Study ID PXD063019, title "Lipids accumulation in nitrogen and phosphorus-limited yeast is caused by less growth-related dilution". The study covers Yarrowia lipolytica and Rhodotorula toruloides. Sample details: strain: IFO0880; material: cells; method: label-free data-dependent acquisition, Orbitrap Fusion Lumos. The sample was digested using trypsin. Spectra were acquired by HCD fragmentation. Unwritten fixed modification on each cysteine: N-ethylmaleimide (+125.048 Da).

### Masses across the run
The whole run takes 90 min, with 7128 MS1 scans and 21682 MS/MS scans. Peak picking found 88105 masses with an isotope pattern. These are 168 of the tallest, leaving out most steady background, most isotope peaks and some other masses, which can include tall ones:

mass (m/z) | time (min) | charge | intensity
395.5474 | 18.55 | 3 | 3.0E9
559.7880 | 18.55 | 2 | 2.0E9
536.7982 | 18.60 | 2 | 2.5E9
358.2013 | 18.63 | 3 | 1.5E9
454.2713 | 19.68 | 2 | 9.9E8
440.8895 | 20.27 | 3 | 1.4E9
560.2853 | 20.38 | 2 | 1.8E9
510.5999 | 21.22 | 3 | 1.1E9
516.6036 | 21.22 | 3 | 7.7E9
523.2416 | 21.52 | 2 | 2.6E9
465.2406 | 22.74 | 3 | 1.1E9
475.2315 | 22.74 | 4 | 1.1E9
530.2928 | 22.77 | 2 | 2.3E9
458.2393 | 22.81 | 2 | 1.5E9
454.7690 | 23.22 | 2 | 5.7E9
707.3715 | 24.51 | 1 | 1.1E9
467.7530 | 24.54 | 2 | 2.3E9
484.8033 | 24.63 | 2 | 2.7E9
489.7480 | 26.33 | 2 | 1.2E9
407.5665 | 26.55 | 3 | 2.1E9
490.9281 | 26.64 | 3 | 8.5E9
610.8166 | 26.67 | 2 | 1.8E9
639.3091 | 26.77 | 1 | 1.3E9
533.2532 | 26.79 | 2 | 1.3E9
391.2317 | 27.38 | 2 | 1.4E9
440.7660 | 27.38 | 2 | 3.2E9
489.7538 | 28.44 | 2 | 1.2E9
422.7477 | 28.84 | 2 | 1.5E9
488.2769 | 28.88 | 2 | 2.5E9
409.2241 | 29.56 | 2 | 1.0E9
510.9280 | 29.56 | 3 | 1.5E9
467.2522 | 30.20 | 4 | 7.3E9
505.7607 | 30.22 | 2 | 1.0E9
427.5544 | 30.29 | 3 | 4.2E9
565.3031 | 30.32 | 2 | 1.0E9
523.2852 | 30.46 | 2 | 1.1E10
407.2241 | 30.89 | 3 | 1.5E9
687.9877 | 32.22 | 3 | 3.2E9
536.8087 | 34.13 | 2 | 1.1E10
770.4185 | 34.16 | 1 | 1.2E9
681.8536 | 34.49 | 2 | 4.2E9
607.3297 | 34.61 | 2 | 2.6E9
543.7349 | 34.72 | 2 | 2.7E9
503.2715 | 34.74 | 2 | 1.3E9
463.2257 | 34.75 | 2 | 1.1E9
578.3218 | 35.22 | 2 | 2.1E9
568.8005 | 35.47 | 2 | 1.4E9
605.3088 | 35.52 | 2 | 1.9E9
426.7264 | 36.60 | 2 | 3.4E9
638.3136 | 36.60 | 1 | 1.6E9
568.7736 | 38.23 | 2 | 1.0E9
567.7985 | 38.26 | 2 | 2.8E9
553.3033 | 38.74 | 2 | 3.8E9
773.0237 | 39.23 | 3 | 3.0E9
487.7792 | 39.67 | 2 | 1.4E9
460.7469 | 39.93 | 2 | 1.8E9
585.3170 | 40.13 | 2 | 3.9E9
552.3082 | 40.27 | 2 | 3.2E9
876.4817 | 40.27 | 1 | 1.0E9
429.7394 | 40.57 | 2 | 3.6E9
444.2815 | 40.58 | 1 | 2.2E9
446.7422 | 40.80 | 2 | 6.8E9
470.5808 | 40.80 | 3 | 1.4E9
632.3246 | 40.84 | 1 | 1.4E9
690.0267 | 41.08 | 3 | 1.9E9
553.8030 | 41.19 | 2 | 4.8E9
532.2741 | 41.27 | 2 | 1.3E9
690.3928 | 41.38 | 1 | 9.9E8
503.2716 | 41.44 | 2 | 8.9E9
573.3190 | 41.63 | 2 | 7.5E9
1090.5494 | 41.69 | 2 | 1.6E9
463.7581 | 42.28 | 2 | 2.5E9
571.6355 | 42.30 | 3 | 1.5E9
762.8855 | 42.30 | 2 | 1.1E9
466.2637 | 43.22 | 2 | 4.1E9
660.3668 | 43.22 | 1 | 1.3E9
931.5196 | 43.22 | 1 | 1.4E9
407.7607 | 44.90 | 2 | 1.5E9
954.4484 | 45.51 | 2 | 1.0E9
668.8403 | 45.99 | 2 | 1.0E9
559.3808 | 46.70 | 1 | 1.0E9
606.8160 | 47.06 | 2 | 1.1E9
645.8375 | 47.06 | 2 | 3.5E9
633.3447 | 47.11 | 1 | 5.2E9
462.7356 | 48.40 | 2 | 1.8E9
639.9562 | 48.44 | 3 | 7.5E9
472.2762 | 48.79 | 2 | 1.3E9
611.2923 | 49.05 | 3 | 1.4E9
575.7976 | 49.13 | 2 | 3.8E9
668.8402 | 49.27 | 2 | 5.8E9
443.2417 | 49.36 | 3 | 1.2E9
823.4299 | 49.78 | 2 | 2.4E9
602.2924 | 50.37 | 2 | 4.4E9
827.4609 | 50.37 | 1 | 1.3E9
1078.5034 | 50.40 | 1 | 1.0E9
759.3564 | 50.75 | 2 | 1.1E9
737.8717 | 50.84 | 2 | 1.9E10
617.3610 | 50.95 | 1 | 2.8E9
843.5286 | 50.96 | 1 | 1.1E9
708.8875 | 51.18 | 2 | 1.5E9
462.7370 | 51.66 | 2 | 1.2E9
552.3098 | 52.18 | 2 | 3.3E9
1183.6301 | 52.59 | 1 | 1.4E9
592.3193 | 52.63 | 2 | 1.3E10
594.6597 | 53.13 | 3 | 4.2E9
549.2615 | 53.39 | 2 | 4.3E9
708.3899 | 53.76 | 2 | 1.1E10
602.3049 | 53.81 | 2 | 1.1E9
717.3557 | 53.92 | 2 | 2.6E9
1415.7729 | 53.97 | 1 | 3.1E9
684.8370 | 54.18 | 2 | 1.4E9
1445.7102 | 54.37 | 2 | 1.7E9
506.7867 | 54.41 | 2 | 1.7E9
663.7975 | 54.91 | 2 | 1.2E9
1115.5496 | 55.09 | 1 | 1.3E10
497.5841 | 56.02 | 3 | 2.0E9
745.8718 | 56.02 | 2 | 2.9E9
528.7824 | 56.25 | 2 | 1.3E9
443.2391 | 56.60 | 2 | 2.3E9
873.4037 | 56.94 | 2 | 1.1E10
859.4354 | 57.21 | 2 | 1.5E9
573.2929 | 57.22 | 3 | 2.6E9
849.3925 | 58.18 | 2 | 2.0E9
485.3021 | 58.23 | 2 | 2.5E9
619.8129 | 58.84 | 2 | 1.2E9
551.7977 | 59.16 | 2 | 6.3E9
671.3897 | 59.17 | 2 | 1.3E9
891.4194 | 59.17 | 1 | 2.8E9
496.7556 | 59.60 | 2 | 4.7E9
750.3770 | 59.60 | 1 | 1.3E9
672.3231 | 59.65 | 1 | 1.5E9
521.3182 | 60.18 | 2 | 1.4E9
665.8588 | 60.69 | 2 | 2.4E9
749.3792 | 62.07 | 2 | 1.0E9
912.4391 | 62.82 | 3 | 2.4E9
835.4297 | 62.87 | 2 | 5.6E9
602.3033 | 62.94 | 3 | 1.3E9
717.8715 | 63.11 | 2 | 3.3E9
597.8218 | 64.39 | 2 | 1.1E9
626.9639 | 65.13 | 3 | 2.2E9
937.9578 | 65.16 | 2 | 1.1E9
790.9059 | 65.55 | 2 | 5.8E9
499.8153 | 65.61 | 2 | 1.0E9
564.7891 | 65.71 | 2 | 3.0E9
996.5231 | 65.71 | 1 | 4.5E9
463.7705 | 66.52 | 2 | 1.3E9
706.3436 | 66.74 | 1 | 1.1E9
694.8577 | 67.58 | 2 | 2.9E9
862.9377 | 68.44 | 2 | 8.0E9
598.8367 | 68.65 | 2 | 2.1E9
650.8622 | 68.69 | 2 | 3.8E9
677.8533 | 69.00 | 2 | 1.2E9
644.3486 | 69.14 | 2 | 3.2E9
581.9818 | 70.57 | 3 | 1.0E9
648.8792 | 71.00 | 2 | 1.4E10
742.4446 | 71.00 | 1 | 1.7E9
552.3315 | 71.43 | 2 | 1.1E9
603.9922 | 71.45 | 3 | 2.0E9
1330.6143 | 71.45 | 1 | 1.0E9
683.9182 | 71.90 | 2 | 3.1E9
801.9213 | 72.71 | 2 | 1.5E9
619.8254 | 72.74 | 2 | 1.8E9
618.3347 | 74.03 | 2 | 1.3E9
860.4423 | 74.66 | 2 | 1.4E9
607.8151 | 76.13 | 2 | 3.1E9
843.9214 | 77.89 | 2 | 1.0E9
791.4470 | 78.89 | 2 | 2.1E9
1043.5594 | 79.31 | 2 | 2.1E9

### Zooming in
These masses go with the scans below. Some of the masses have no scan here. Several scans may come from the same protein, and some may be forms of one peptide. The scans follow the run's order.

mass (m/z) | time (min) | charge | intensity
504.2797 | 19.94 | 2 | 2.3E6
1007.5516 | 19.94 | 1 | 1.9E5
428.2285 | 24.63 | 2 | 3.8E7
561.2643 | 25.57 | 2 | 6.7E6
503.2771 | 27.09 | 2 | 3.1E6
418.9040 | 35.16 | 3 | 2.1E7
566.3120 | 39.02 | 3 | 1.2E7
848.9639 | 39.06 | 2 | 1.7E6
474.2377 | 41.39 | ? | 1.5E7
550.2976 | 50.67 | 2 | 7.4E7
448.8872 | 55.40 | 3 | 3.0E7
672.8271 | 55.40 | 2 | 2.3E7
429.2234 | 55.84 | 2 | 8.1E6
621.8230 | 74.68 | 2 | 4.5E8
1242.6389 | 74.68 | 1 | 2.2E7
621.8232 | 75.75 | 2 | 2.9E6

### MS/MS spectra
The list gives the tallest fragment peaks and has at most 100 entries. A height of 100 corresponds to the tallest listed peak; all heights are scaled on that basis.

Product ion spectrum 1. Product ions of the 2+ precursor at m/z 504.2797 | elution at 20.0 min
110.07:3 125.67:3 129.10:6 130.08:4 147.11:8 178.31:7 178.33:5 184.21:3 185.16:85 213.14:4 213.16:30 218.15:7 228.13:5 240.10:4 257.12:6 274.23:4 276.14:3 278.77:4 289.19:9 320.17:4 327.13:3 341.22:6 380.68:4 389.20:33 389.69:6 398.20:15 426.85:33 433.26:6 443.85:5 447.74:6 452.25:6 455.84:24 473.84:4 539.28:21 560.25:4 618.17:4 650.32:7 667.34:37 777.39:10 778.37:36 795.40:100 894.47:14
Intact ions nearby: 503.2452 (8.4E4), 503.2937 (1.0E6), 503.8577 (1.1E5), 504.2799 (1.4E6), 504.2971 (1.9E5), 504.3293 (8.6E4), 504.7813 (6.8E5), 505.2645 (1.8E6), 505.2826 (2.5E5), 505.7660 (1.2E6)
Sequences that fit:
1) LVQQSYAAK	99%
Protein: ABC transporter (AAT19DRAFT_8693, A0A2T0AHY5)
Assigned peaks: 129.10 (y1-H2O), 130.08 (y1-NH3), 147.11 (y1), 185.16 (a2), 213.16 (b2), 218.15 (y2), 228.13 (int. VQ), 257.12 (int. QQ), 289.19 (y3), 341.22 (b3), 389.20 (y7-H2O(2+)), 389.69 (y7-NH3(2+)), 398.20 (y7(2+)), 447.74 (y8(2+)), 452.25 (y4), 539.28 (y5), 650.32 (y6-NH3), 667.34 (y6), 777.39 (y7-H2O), 778.37 (y7-NH3), 795.40 (y7), 894.47 (y8)

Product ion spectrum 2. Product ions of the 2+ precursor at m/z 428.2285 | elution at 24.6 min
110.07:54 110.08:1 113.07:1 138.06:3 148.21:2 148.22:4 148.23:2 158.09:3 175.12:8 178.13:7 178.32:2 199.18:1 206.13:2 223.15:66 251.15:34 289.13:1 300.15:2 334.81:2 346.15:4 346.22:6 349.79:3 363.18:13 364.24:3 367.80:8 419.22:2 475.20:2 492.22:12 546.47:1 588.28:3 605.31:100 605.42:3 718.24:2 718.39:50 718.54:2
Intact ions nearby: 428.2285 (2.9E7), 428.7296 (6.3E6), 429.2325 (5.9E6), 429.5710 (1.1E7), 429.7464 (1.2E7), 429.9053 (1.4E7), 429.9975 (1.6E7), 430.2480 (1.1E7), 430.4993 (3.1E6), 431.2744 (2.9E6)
Sequences that fit:
1) HIIEGMR	99%
Protein: BY PROTMAP: gi|342320513|gb|EGU12453.1| Voltage-gated potassium channel beta-2 subunit [Rhodotorula glutinis ATCC 204091] (FGENESH: predicted gene_7.172, A0A0K3CL50)
Assigned peaks: 110.07 (imm H), 158.09 (y1-NH3), 175.12 (y1), 223.15 (a2), 251.15 (b2), 289.13 (y2-NH3), 300.15 (int. IEG), 346.15 (y3-NH3), 346.22 (b3-H2O), 363.18 (y3), 364.24 (b3), 419.22 (parent-H2O(2+)), 475.20 (y4-NH3), 492.22 (y4), 588.28 (y5-NH3), 605.31 (y5), 718.39 (y6)

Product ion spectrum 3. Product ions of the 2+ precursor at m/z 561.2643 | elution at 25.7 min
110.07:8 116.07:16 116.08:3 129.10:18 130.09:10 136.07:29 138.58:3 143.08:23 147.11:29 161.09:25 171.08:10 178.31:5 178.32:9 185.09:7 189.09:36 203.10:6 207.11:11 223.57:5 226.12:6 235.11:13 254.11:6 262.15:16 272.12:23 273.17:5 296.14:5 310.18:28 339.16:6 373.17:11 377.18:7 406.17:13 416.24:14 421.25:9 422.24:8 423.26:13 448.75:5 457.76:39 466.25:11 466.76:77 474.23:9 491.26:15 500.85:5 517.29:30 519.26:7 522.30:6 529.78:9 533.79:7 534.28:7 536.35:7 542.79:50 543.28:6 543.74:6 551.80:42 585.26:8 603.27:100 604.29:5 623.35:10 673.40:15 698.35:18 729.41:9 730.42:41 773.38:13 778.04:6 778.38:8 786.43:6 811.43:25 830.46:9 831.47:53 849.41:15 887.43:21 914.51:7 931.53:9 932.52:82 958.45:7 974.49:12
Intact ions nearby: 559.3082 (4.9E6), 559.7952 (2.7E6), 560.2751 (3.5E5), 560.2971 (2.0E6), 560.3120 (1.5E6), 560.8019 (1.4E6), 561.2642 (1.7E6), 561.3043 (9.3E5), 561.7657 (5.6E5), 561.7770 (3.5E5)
Sequences that fit:
1) YANGIPEDSR	99%
Protein: BY PROTMAP: gi|342320513|gb|EGU12453.1| Voltage-gated potassium channel beta-2 subunit [Rhodotorula glutinis ATCC 204091] (FGENESH: predicted gene_7.172, A0A0K3CL50)
Assigned peaks: 136.07 (imm Y), 207.11 (a2), 235.11 (b2), 262.15 (y2), 377.18 (y3), 406.17 (b4), 491.26 (a5), 519.26 (b5), 585.26 (y5-H2O), 603.27 (y5), 698.35 (y6-H2O), 773.38 (y7), 887.43 (y8), 958.45 (y9)

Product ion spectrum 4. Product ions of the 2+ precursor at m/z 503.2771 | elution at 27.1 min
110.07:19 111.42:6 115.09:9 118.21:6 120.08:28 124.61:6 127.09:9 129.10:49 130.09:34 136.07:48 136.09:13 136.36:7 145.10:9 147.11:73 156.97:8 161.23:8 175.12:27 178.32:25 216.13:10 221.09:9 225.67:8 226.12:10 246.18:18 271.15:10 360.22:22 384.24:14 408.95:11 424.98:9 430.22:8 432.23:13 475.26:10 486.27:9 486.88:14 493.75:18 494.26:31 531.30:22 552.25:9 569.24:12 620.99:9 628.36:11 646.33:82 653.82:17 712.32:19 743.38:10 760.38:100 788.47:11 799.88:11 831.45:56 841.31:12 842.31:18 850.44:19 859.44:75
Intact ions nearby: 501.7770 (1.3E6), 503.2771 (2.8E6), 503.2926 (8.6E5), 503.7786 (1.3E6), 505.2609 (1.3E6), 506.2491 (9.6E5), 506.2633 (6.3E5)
Sequences that fit:
1) RAGVFDNVK	85%
Protein: DnaJ homologue subfamily C member 28 conserved domain-containing protein (AAT19DRAFT_16063, A0A2T0A5R2)
Assigned peaks: 120.08 (imm F), 129.10 (y1-H2O), 130.09 (y1-NH3), 147.11 (y1), 246.18 (y2), 360.22 (y3), 384.24 (b4), 430.22 (b8(2+)), 531.30 (b5), 646.33 (b6), 760.38 (b7), 859.44 (b8)

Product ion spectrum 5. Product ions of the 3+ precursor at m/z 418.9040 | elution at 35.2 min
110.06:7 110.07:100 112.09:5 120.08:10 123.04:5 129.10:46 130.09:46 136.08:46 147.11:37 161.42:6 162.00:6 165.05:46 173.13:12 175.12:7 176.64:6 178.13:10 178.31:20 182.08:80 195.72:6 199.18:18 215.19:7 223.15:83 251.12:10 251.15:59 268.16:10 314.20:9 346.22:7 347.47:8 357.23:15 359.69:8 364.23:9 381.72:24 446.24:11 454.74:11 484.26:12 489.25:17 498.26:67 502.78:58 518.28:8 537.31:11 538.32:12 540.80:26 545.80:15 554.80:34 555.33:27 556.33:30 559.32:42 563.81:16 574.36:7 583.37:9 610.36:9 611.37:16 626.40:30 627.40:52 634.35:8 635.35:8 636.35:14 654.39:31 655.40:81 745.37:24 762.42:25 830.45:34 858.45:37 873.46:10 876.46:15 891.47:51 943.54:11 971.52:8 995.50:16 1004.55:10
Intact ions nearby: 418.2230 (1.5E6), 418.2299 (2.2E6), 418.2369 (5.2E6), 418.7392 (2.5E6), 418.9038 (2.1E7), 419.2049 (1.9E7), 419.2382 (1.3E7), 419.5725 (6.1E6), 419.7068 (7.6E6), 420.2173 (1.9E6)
Relative to scan 2, the neutral mass is about 399.25 Da heavier. Shared peaks include scan 2's b2 and b3. Moved by the same mass: that scan's y1 to 574.36 (y5 here), y3 to 762.42 (y7 here), y4 to 891.47 (y8 here), y5 to 1004.55 (y9 here).
Sequences that fit:
1) HIIEGMRASLK	99%
Protein: BY PROTMAP: gi|342320513|gb|EGU12453.1| Voltage-gated potassium channel beta-2 subunit [Rhodotorula glutinis ATCC 204091] (FGENESH: predicted gene_7.172, A0A0K3CL50)
Assigned peaks: 110.07 (imm H), 112.09 (imm R-NH3), 129.10 (y1-H2O), 130.09 (y1-NH3), 147.11 (y1), 223.15 (a2), 251.15 (b2), 346.22 (b3-H2O), 364.23 (b3), 381.72 (y7(2+)), 446.24 (y8(2+)), 454.74 (b8(2+)), 489.25 (b9-H2O(2+)), 498.26 (b9(2+)), 502.78 (y9(2+)), 545.80 (b10-H2O(2+)), 554.80 (b10(2+)), 559.32 (y10(2+)), 574.36 (y5), 762.42 (y7), 873.46 (y8-H2O), 891.47 (y8), 995.50 (b9), 1004.55 (y9)

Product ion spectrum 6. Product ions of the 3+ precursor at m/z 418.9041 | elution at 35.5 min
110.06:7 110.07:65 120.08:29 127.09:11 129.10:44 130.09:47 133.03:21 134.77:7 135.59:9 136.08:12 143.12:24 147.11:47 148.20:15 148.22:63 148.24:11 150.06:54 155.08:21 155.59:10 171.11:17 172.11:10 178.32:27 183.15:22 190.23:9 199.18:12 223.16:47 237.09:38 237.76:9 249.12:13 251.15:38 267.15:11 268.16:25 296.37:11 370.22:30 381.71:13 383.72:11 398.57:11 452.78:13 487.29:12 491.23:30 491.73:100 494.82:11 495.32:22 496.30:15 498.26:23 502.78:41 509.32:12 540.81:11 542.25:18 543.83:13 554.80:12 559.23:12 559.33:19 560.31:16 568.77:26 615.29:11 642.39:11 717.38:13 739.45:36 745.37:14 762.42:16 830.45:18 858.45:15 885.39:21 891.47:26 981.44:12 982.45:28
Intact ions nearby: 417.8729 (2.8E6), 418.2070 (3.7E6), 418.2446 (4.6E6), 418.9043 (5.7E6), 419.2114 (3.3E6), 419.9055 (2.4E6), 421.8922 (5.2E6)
Same precursor as scan 5 and at about the same time. The peaks in common include scan 5's b9(2+), b10(2+), y1, y7, y7(2+), y8, y9(2+) and y10(2+).
Sequences that fit:
1) HIIEGMRASLK	99%
Protein: BY PROTMAP: gi|342320513|gb|EGU12453.1| Voltage-gated potassium channel beta-2 subunit [Rhodotorula glutinis ATCC 204091] (FGENESH: predicted gene_7.172, A0A0K3CL50)
Assigned peaks: 110.07 (imm H), 129.10 (y1-H2O), 130.09 (y1-NH3), 147.11 (y1), 223.16 (a2), 251.15 (b2), 381.71 (y7(2+)), 498.26 (b9(2+)), 502.78 (y9(2+)), 554.80 (b10(2+)), 559.33 (y10(2+)), 762.42 (y7), 891.47 (y8)

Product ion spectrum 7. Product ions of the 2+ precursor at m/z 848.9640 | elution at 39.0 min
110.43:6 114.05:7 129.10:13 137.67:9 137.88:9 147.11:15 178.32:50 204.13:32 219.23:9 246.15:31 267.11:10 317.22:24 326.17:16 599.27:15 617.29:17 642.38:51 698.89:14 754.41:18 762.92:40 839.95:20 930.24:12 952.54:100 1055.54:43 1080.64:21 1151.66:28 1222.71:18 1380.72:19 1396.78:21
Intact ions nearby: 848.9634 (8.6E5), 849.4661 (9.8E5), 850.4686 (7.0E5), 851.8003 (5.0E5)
Sequences that fit:
1) TAQSSAAKPNVPVELGK	99%
Protein: GDP-mannose transporter (FGENESH: predicted gene_2.558, A0A0K3C9F4)
Assigned peaks: 129.10 (y1-H2O), 147.11 (y1), 204.13 (y2), 317.22 (y3), 326.17 (int. PVE), 599.27 (b7-H2O), 617.29 (b7), 642.38 (y6), 698.89 (y14(2+)), 754.41 (y15-NH3(2+)), 762.92 (y15(2+)), 839.95 (parent-H2O(2+)), 952.54 (y9), 1055.54 (b11), 1080.64 (y10), 1151.66 (y11), 1222.71 (y12), 1380.72 (b14), 1396.78 (y14)

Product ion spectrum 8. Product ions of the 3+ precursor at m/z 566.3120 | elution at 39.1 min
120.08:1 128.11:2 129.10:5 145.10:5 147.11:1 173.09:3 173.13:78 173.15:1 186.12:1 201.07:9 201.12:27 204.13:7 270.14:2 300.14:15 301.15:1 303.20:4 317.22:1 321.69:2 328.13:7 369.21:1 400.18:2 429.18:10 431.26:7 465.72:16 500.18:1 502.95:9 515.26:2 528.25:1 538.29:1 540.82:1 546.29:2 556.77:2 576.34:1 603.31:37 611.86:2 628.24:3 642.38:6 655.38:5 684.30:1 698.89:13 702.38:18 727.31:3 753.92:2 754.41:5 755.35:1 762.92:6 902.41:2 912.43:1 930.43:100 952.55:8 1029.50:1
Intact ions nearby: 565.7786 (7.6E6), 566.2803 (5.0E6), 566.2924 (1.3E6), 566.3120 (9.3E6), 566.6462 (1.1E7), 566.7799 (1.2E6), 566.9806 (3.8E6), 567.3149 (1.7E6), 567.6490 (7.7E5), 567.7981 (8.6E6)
The same neutral mass as scan 7, at another charge and at about the same time. The peaks in common include scan 7's y1, y2, y3, y6, y9, y14(2+) and y15(2+).
Sequences that fit:
1) TAQSSAAKPNVPVELGK	99%
Protein: GDP-mannose transporter (FGENESH: predicted gene_2.558, A0A0K3C9F4)
Assigned peaks: 129.10 (y1-H2O), 145.10 (a2), 147.11 (y1), 173.09 (b2), 186.12 (y2-H2O), 204.13 (y2), 317.22 (y3), 321.69 (y6(2+)), 540.82 (y10(2+)), 576.34 (y11(2+)), 611.86 (y12(2+)), 642.38 (y6), 655.38 (y13(2+)), 698.89 (y14(2+)), 753.92 (y15-H2O(2+)), 754.41 (y15-NH3(2+)), 762.92 (y15(2+)), 952.55 (y9)
Another precursor seems to contribute: TVCVGDGAVGK (2+, m/z 565.78): 201.12 (b2), 303.20 (y3), 429.18 (b3), 431.26 (y5), 528.25 (b4), 546.29 (y6), 603.31 (y7), 702.38 (y8), 930.43 (y9), 1029.50 (y10)

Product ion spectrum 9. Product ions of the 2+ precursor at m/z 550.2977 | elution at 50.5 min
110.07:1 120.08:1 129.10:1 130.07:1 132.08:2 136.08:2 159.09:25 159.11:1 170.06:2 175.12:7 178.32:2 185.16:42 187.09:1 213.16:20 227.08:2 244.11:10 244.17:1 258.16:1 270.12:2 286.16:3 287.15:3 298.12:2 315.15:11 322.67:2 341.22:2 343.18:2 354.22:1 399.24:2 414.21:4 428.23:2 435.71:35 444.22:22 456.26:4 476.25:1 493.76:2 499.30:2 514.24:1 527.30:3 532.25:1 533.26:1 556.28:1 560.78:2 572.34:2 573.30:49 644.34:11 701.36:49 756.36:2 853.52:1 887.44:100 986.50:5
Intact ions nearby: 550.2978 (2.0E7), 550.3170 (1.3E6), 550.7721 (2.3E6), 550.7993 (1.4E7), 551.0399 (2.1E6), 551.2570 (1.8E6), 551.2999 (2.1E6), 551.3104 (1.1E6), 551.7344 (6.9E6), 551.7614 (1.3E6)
Sequences that fit:
1) IVWGAPSVDR	99%
Protein: BY PROTMAP: gi|342320513|gb|EGU12453.1| Voltage-gated potassium channel beta-2 subunit [Rhodotorula glutinis ATCC 204091] (FGENESH: predicted gene_7.172, A0A0K3CL50)
Assigned peaks: 159.09 (imm W), 175.12 (y1), 185.16 (a2), 213.16 (b2), 244.11 (int. WG), 258.16 (int. VW-CO), 286.16 (int. VW), 287.15 (y5(2+)), 315.15 (int. WGA), 322.67 (y6(2+)), 343.18 (int. VWG), 399.24 (b3), 414.21 (int. VWGA), 435.71 (y8-NH3(2+)), 444.22 (y8(2+)), 456.26 (b4), 476.25 (y4), 493.76 (y9(2+)), 499.30 (a5), 527.30 (b5), 556.28 (y5-NH3), 573.30 (y5), 644.34 (y6), 701.36 (y7), 887.44 (y8), 986.50 (y9)

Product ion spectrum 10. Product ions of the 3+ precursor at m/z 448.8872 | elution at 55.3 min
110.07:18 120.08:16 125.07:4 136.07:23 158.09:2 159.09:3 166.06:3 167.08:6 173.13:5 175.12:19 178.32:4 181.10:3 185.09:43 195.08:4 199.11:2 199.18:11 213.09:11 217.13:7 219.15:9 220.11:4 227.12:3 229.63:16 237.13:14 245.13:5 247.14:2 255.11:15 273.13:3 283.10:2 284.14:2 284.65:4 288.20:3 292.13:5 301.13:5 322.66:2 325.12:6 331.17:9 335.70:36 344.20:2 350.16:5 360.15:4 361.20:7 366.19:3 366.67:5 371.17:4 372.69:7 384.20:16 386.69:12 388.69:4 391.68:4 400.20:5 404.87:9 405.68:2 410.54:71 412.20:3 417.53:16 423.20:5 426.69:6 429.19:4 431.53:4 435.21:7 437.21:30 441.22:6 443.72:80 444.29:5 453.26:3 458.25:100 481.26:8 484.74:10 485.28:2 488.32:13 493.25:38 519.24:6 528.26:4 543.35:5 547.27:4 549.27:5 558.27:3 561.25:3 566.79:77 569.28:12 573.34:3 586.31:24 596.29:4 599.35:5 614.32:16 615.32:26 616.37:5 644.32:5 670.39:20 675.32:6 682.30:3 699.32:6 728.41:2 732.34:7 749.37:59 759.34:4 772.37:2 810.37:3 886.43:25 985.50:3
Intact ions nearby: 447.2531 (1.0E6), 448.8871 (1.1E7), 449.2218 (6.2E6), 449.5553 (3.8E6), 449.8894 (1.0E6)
Sequences that fit:
1) DPFVHYQPWR	99%
Protein: amidase (FGENESH: predicted gene_3.88, A0A0K3CF19)
Assigned peaks: 110.07 (imm H), 120.08 (imm F), 136.07 (imm Y), 158.09 (y1-NH3), 159.09 (imm W), 175.12 (y1), 185.09 (a2), 195.08 (b2-H2O), 213.09 (b2), 217.13 (int. PF-CO), 219.15 (int. FV-CO), 229.63 (y3(2+)), 237.13 (int. VH), 245.13 (int. PF), 247.14 (int. FV), 273.13 (int. HY-CO), 284.14 (int. PW), 292.13 (int. YQ), 301.13 (int. HY), 344.20 (int. PFV), 360.15 (b3), 361.20 (y2), 366.67 (y5-NH3(2+)), 371.17 (b6-H2O(2+)), 384.20 (int. FVH), 400.20 (int. VHY), 410.54 (y9(3+)), 412.20 (int. QPW), 429.19 (int. HYQ), 435.21 (b7-H2O(2+)), 441.22 (y3-NH3), 443.72 (y6(2+)), 458.25 (y3), 481.26 (int. PFVH), 484.74 (y7-NH3(2+)), 493.25 (y7(2+)), 528.26 (int. VHYQ), 547.27 (int. FVHY), 558.27 (y8-NH3(2+)), 566.79 (y8(2+)), 569.28 (y4-NH3), 586.31 (y4), 596.29 (b5), 615.32 (y9(2+)), 644.32 (int. PFVHY), 732.34 (y5-NH3), 749.37 (y5), 759.34 (b6), 886.43 (y6), 985.50 (y7)

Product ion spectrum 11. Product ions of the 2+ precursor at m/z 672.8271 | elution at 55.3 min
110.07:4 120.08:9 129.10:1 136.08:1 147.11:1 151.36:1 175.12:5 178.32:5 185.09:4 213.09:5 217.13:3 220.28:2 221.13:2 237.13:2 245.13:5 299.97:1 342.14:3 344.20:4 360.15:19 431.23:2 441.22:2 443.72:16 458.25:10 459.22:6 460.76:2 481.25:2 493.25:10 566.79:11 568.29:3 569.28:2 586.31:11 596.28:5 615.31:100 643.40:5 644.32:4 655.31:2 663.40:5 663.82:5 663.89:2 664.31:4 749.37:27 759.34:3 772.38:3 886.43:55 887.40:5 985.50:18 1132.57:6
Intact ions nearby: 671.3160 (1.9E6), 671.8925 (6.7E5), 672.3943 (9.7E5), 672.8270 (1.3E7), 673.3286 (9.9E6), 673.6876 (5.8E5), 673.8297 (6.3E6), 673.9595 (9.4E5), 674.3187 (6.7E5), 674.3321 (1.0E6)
Same neutral mass as scan 10, at another charge and at about the same time. Recurring here: that scan's y4, y5, y6, y6(2+), y7, y7(2+), y8(2+) and y9(2+).
Sequences that fit:
1) DPFVHYQPWR	99%
Protein: amidase (FGENESH: predicted gene_3.88, A0A0K3CF19)
Assigned peaks: 110.07 (imm H), 120.08 (imm F), 136.08 (imm Y), 175.12 (y1), 185.09 (a2), 213.09 (b2), 217.13 (int. PF-CO), 237.13 (int. VH), 245.13 (int. PF), 342.14 (b3-H2O), 344.20 (int. PFV), 360.15 (b3), 431.23 (a4), 443.72 (y6(2+)), 458.25 (y3), 459.22 (b4), 481.25 (int. PFVH), 493.25 (y7(2+)), 566.79 (y8(2+)), 568.29 (a5), 569.28 (y4-NH3), 586.31 (y4), 596.28 (b5), 615.31 (y9(2+)), 644.32 (int. PFVHY), 663.82 (parent-H2O(2+)), 664.31 (parent-NH3(2+)), 749.37 (y5), 759.34 (b6), 772.38 (int. PFVHYQ), 886.43 (y6), 887.40 (b7), 985.50 (y7), 1132.57 (y8)

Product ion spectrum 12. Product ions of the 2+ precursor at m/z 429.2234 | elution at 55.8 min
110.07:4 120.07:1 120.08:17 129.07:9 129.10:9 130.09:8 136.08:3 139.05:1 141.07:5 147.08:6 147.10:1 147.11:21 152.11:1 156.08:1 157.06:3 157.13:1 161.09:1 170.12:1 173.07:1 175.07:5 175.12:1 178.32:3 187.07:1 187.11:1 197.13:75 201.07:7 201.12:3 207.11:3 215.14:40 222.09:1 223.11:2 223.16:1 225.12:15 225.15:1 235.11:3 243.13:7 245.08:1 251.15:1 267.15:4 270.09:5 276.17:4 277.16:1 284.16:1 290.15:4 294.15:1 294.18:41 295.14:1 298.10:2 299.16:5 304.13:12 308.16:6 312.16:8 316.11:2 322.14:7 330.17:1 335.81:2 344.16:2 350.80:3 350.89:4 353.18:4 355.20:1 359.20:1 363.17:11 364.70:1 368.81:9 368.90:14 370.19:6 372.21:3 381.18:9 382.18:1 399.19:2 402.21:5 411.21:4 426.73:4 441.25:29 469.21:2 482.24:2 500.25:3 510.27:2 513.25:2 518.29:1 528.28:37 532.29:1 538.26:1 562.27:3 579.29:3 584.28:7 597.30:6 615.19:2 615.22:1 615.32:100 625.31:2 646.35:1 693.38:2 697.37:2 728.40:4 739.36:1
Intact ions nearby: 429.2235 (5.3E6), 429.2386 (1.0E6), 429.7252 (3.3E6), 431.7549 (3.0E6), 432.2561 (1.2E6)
Sequences that fit:
1) ELSSFFK	99%
Protein: BY PROTMAP: gi|472581748|gb|EMS19471.1| GARP complex subunit Vps53 [Rhodosporidium toruloides NP11] gi|647398288|emb|CDR42053.1| RHTO0S06e09230g1_1 [Rhodosporidium toruloides] (FGENESH: predicted gene_3.552, A0A0K3CCF6)
Assigned peaks: 120.08 (imm F), 129.10 (y1-H2O), 130.09 (y1-NH3), 147.08 (int. SS-CO), 147.11 (y1), 157.06 (int. SS-H2O), 175.07 (int. SS), 201.12 (int. LS), 207.11 (int. SF-CO), 215.14 (a2), 225.12 (b2-H2O), 235.11 (int. SF), 243.13 (b2), 267.15 (int. FF-CO), 276.17 (y2-H2O), 277.16 (y2-NH3), 294.18 (y2), 295.14 (int. FF), 299.16 (y5-H2O(2+)), 304.13 (int. SSF-H2O), 308.16 (y5(2+)), 312.16 (b3-H2O), 322.14 (int. SSF), 330.17 (b3), 364.70 (y6(2+)), 382.18 (int. SFF), 399.19 (b4-H2O), 441.25 (y3), 469.21 (int. SSFF), 510.27 (y4-H2O), 528.28 (y4), 597.30 (y5-H2O), 615.32 (y5), 728.40 (y6)

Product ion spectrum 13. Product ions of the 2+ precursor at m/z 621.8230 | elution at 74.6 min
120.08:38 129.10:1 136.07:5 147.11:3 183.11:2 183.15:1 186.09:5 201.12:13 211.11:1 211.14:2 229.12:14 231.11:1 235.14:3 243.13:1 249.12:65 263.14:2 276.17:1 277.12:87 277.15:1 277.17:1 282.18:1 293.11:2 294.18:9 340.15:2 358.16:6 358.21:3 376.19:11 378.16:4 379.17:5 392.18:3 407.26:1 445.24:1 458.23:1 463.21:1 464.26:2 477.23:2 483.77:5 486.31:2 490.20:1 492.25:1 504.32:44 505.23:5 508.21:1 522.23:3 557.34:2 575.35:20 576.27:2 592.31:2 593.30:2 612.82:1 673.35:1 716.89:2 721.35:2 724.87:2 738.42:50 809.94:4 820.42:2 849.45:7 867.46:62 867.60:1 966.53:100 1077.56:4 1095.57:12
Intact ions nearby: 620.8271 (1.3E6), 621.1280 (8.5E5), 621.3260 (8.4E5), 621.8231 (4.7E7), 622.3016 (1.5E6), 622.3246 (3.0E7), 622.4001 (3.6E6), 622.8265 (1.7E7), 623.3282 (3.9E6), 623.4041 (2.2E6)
Sequences that fit:
1) FEVEYAPLFK	99%
Protein: BY PROTMAP: gi|342320513|gb|EGU12453.1| Voltage-gated potassium channel beta-2 subunit [Rhodotorula glutinis ATCC 204091] (FGENESH: predicted gene_7.172, A0A0K3CL50)
Assigned peaks: 120.08 (imm F), 129.10 (y1-H2O), 136.07 (imm Y), 147.11 (y1), 183.15 (int. PL-CO), 201.12 (int. EV-CO), 211.11 (int. EV-H2O), 211.14 (int. PL), 229.12 (int. EV), 249.12 (a2), 276.17 (y2-H2O), 277.12 (b2), 282.18 (int. APL), 293.11 (int. EY), 294.18 (y2), 340.15 (int. EVE-H2O), 358.16 (int. EVE), 358.21 (int. PLF), 376.19 (b3), 392.18 (int. VEY), 407.26 (y3), 445.24 (int. YAPL), 463.21 (int. VEYA), 477.23 (a4), 483.77 (y8(2+)), 486.31 (y4-H2O), 504.32 (y4), 505.23 (b4), 575.35 (y5), 612.82 (parent-H2O(2+)), 738.42 (y6), 849.45 (y7-H2O), 867.46 (y7), 966.53 (y8), 1077.56 (y9-H2O), 1095.57 (y9)

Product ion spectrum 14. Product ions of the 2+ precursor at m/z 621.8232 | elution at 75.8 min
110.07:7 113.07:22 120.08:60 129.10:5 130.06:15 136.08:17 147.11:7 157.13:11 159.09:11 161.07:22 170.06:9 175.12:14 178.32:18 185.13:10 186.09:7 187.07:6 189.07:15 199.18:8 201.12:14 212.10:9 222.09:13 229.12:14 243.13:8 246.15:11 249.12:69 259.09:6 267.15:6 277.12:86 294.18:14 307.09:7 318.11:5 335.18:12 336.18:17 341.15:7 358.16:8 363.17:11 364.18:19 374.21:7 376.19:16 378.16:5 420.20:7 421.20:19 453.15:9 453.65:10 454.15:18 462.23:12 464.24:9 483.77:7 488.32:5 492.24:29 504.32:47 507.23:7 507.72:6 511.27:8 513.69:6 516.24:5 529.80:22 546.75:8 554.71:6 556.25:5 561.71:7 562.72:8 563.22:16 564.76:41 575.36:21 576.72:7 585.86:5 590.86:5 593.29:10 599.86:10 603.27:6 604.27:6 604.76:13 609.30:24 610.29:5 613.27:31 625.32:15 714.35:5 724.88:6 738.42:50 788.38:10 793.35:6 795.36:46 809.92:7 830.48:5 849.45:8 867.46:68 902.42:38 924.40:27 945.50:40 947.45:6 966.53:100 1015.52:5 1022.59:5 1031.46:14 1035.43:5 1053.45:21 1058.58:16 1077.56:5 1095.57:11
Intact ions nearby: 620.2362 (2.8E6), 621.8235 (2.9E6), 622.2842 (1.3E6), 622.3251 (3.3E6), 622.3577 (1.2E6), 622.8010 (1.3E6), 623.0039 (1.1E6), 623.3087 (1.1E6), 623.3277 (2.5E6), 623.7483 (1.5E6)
The same precursor as scan 13. Recurring here: scan 13's y2, y4, y5, y6, y7, y8, y8(2+) and y9.
Sequences that fit:
1) FEVEYAPLFK	99%
Protein: BY PROTMAP: gi|342320513|gb|EGU12453.1| Voltage-gated potassium channel beta-2 subunit [Rhodotorula glutinis ATCC 204091] (FGENESH: predicted gene_7.172, A0A0K3CL50)
Assigned peaks: 120.08 (imm F), 129.10 (y1-H2O), 136.08 (imm Y), 147.11 (y1), 249.12 (a2), 277.12 (b2), 294.18 (y2), 358.16 (int. EVE), 376.19 (b3), 483.77 (y8(2+)), 504.32 (y4), 575.36 (y5), 738.42 (y6), 849.45 (y7-H2O), 867.46 (y7), 966.53 (y8), 1077.56 (y9-H2O), 1095.57 (y9)

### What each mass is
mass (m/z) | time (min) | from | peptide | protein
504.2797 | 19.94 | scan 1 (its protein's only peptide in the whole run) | LVQQSYAAK | ABC transporter (A0A2T0AHY5) (rests on one peptide)
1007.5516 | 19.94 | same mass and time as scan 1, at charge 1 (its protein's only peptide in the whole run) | LVQQSYAAK | ABC transporter (A0A2T0AHY5) (rests on one peptide)
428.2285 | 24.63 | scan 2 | HIIEGMR | BY PROTMAP: gi|342320513|gb|EGU12453.1| Voltage-gated potassium channel beta-2 subunit [Rhodotorula glutinis ATCC 204091] (A0A0K3CL50)
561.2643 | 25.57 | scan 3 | YANGIPEDSR | BY PROTMAP: gi|342320513|gb|EGU12453.1| Voltage-gated potassium channel beta-2 subunit [Rhodotorula glutinis ATCC 204091] (A0A0K3CL50)
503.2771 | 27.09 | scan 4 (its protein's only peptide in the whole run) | RAGVFDNVK | DnaJ homologue subfamily C member 28 conserved domain-containing protein (A0A2T0A5R2) (rests on one peptide)
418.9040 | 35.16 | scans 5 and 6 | HIIEGMRASLK | BY PROTMAP: gi|342320513|gb|EGU12453.1| Voltage-gated potassium channel beta-2 subunit [Rhodotorula glutinis ATCC 204091] (A0A0K3CL50)
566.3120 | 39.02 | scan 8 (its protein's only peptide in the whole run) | TAQSSAAKPNVPVELGK | GDP-mannose transporter (A0A0K3C9F4) (rests on one peptide)
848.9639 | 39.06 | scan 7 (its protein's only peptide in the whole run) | TAQSSAAKPNVPVELGK | GDP-mannose transporter (A0A0K3C9F4) (rests on one peptide)
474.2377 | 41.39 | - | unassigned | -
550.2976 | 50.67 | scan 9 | IVWGAPSVDR | BY PROTMAP: gi|342320513|gb|EGU12453.1| Voltage-gated potassium channel beta-2 subunit [Rhodotorula glutinis ATCC 204091] (A0A0K3CL50)
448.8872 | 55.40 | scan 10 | DPFVHYQPWR | amidase (A0A0K3CF19)
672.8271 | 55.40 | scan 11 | DPFVHYQPWR | amidase (A0A0K3CF19)
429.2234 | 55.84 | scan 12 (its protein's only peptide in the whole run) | ELSSFFK | BY PROTMAP: gi|472581748|gb|EMS19471.1| GARP complex subunit Vps53 [Rhodosporidium toruloides NP11] gi|647398288|emb|CDR42053.1| RHTO0S06e09230g1_1 [Rhodosporidium toruloides] (A0A0K3CCF6) (rests on one peptide)
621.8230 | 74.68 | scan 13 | FEVEYAPLFK | BY PROTMAP: gi|342320513|gb|EGU12453.1| Voltage-gated potassium channel beta-2 subunit [Rhodotorula glutinis ATCC 204091] (A0A0K3CL50)
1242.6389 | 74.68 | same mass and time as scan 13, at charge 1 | FEVEYAPLFK | BY PROTMAP: gi|342320513|gb|EGU12453.1| Voltage-gated potassium channel beta-2 subunit [Rhodotorula glutinis ATCC 204091] (A0A0K3CL50)
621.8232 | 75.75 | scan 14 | FEVEYAPLFK | BY PROTMAP: gi|342320513|gb|EGU12453.1| Voltage-gated potassium channel beta-2 subunit [Rhodotorula glutinis ATCC 204091] (A0A0K3CL50)

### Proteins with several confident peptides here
- Scans 2, 3, 5, 6, 9, 13 and 14: 5 peptides of BY PROTMAP: gi|342320513|gb|EGU12453.1| Voltage-gated potassium channel beta-2 subunit [Rhodotorula glutinis ATCC 204091] (FGENESH: predicted gene_7.172, A0A0K3CL50). These scans cover residues 140-149, 212-222, 302-311 and 332-341 of its 447 residues.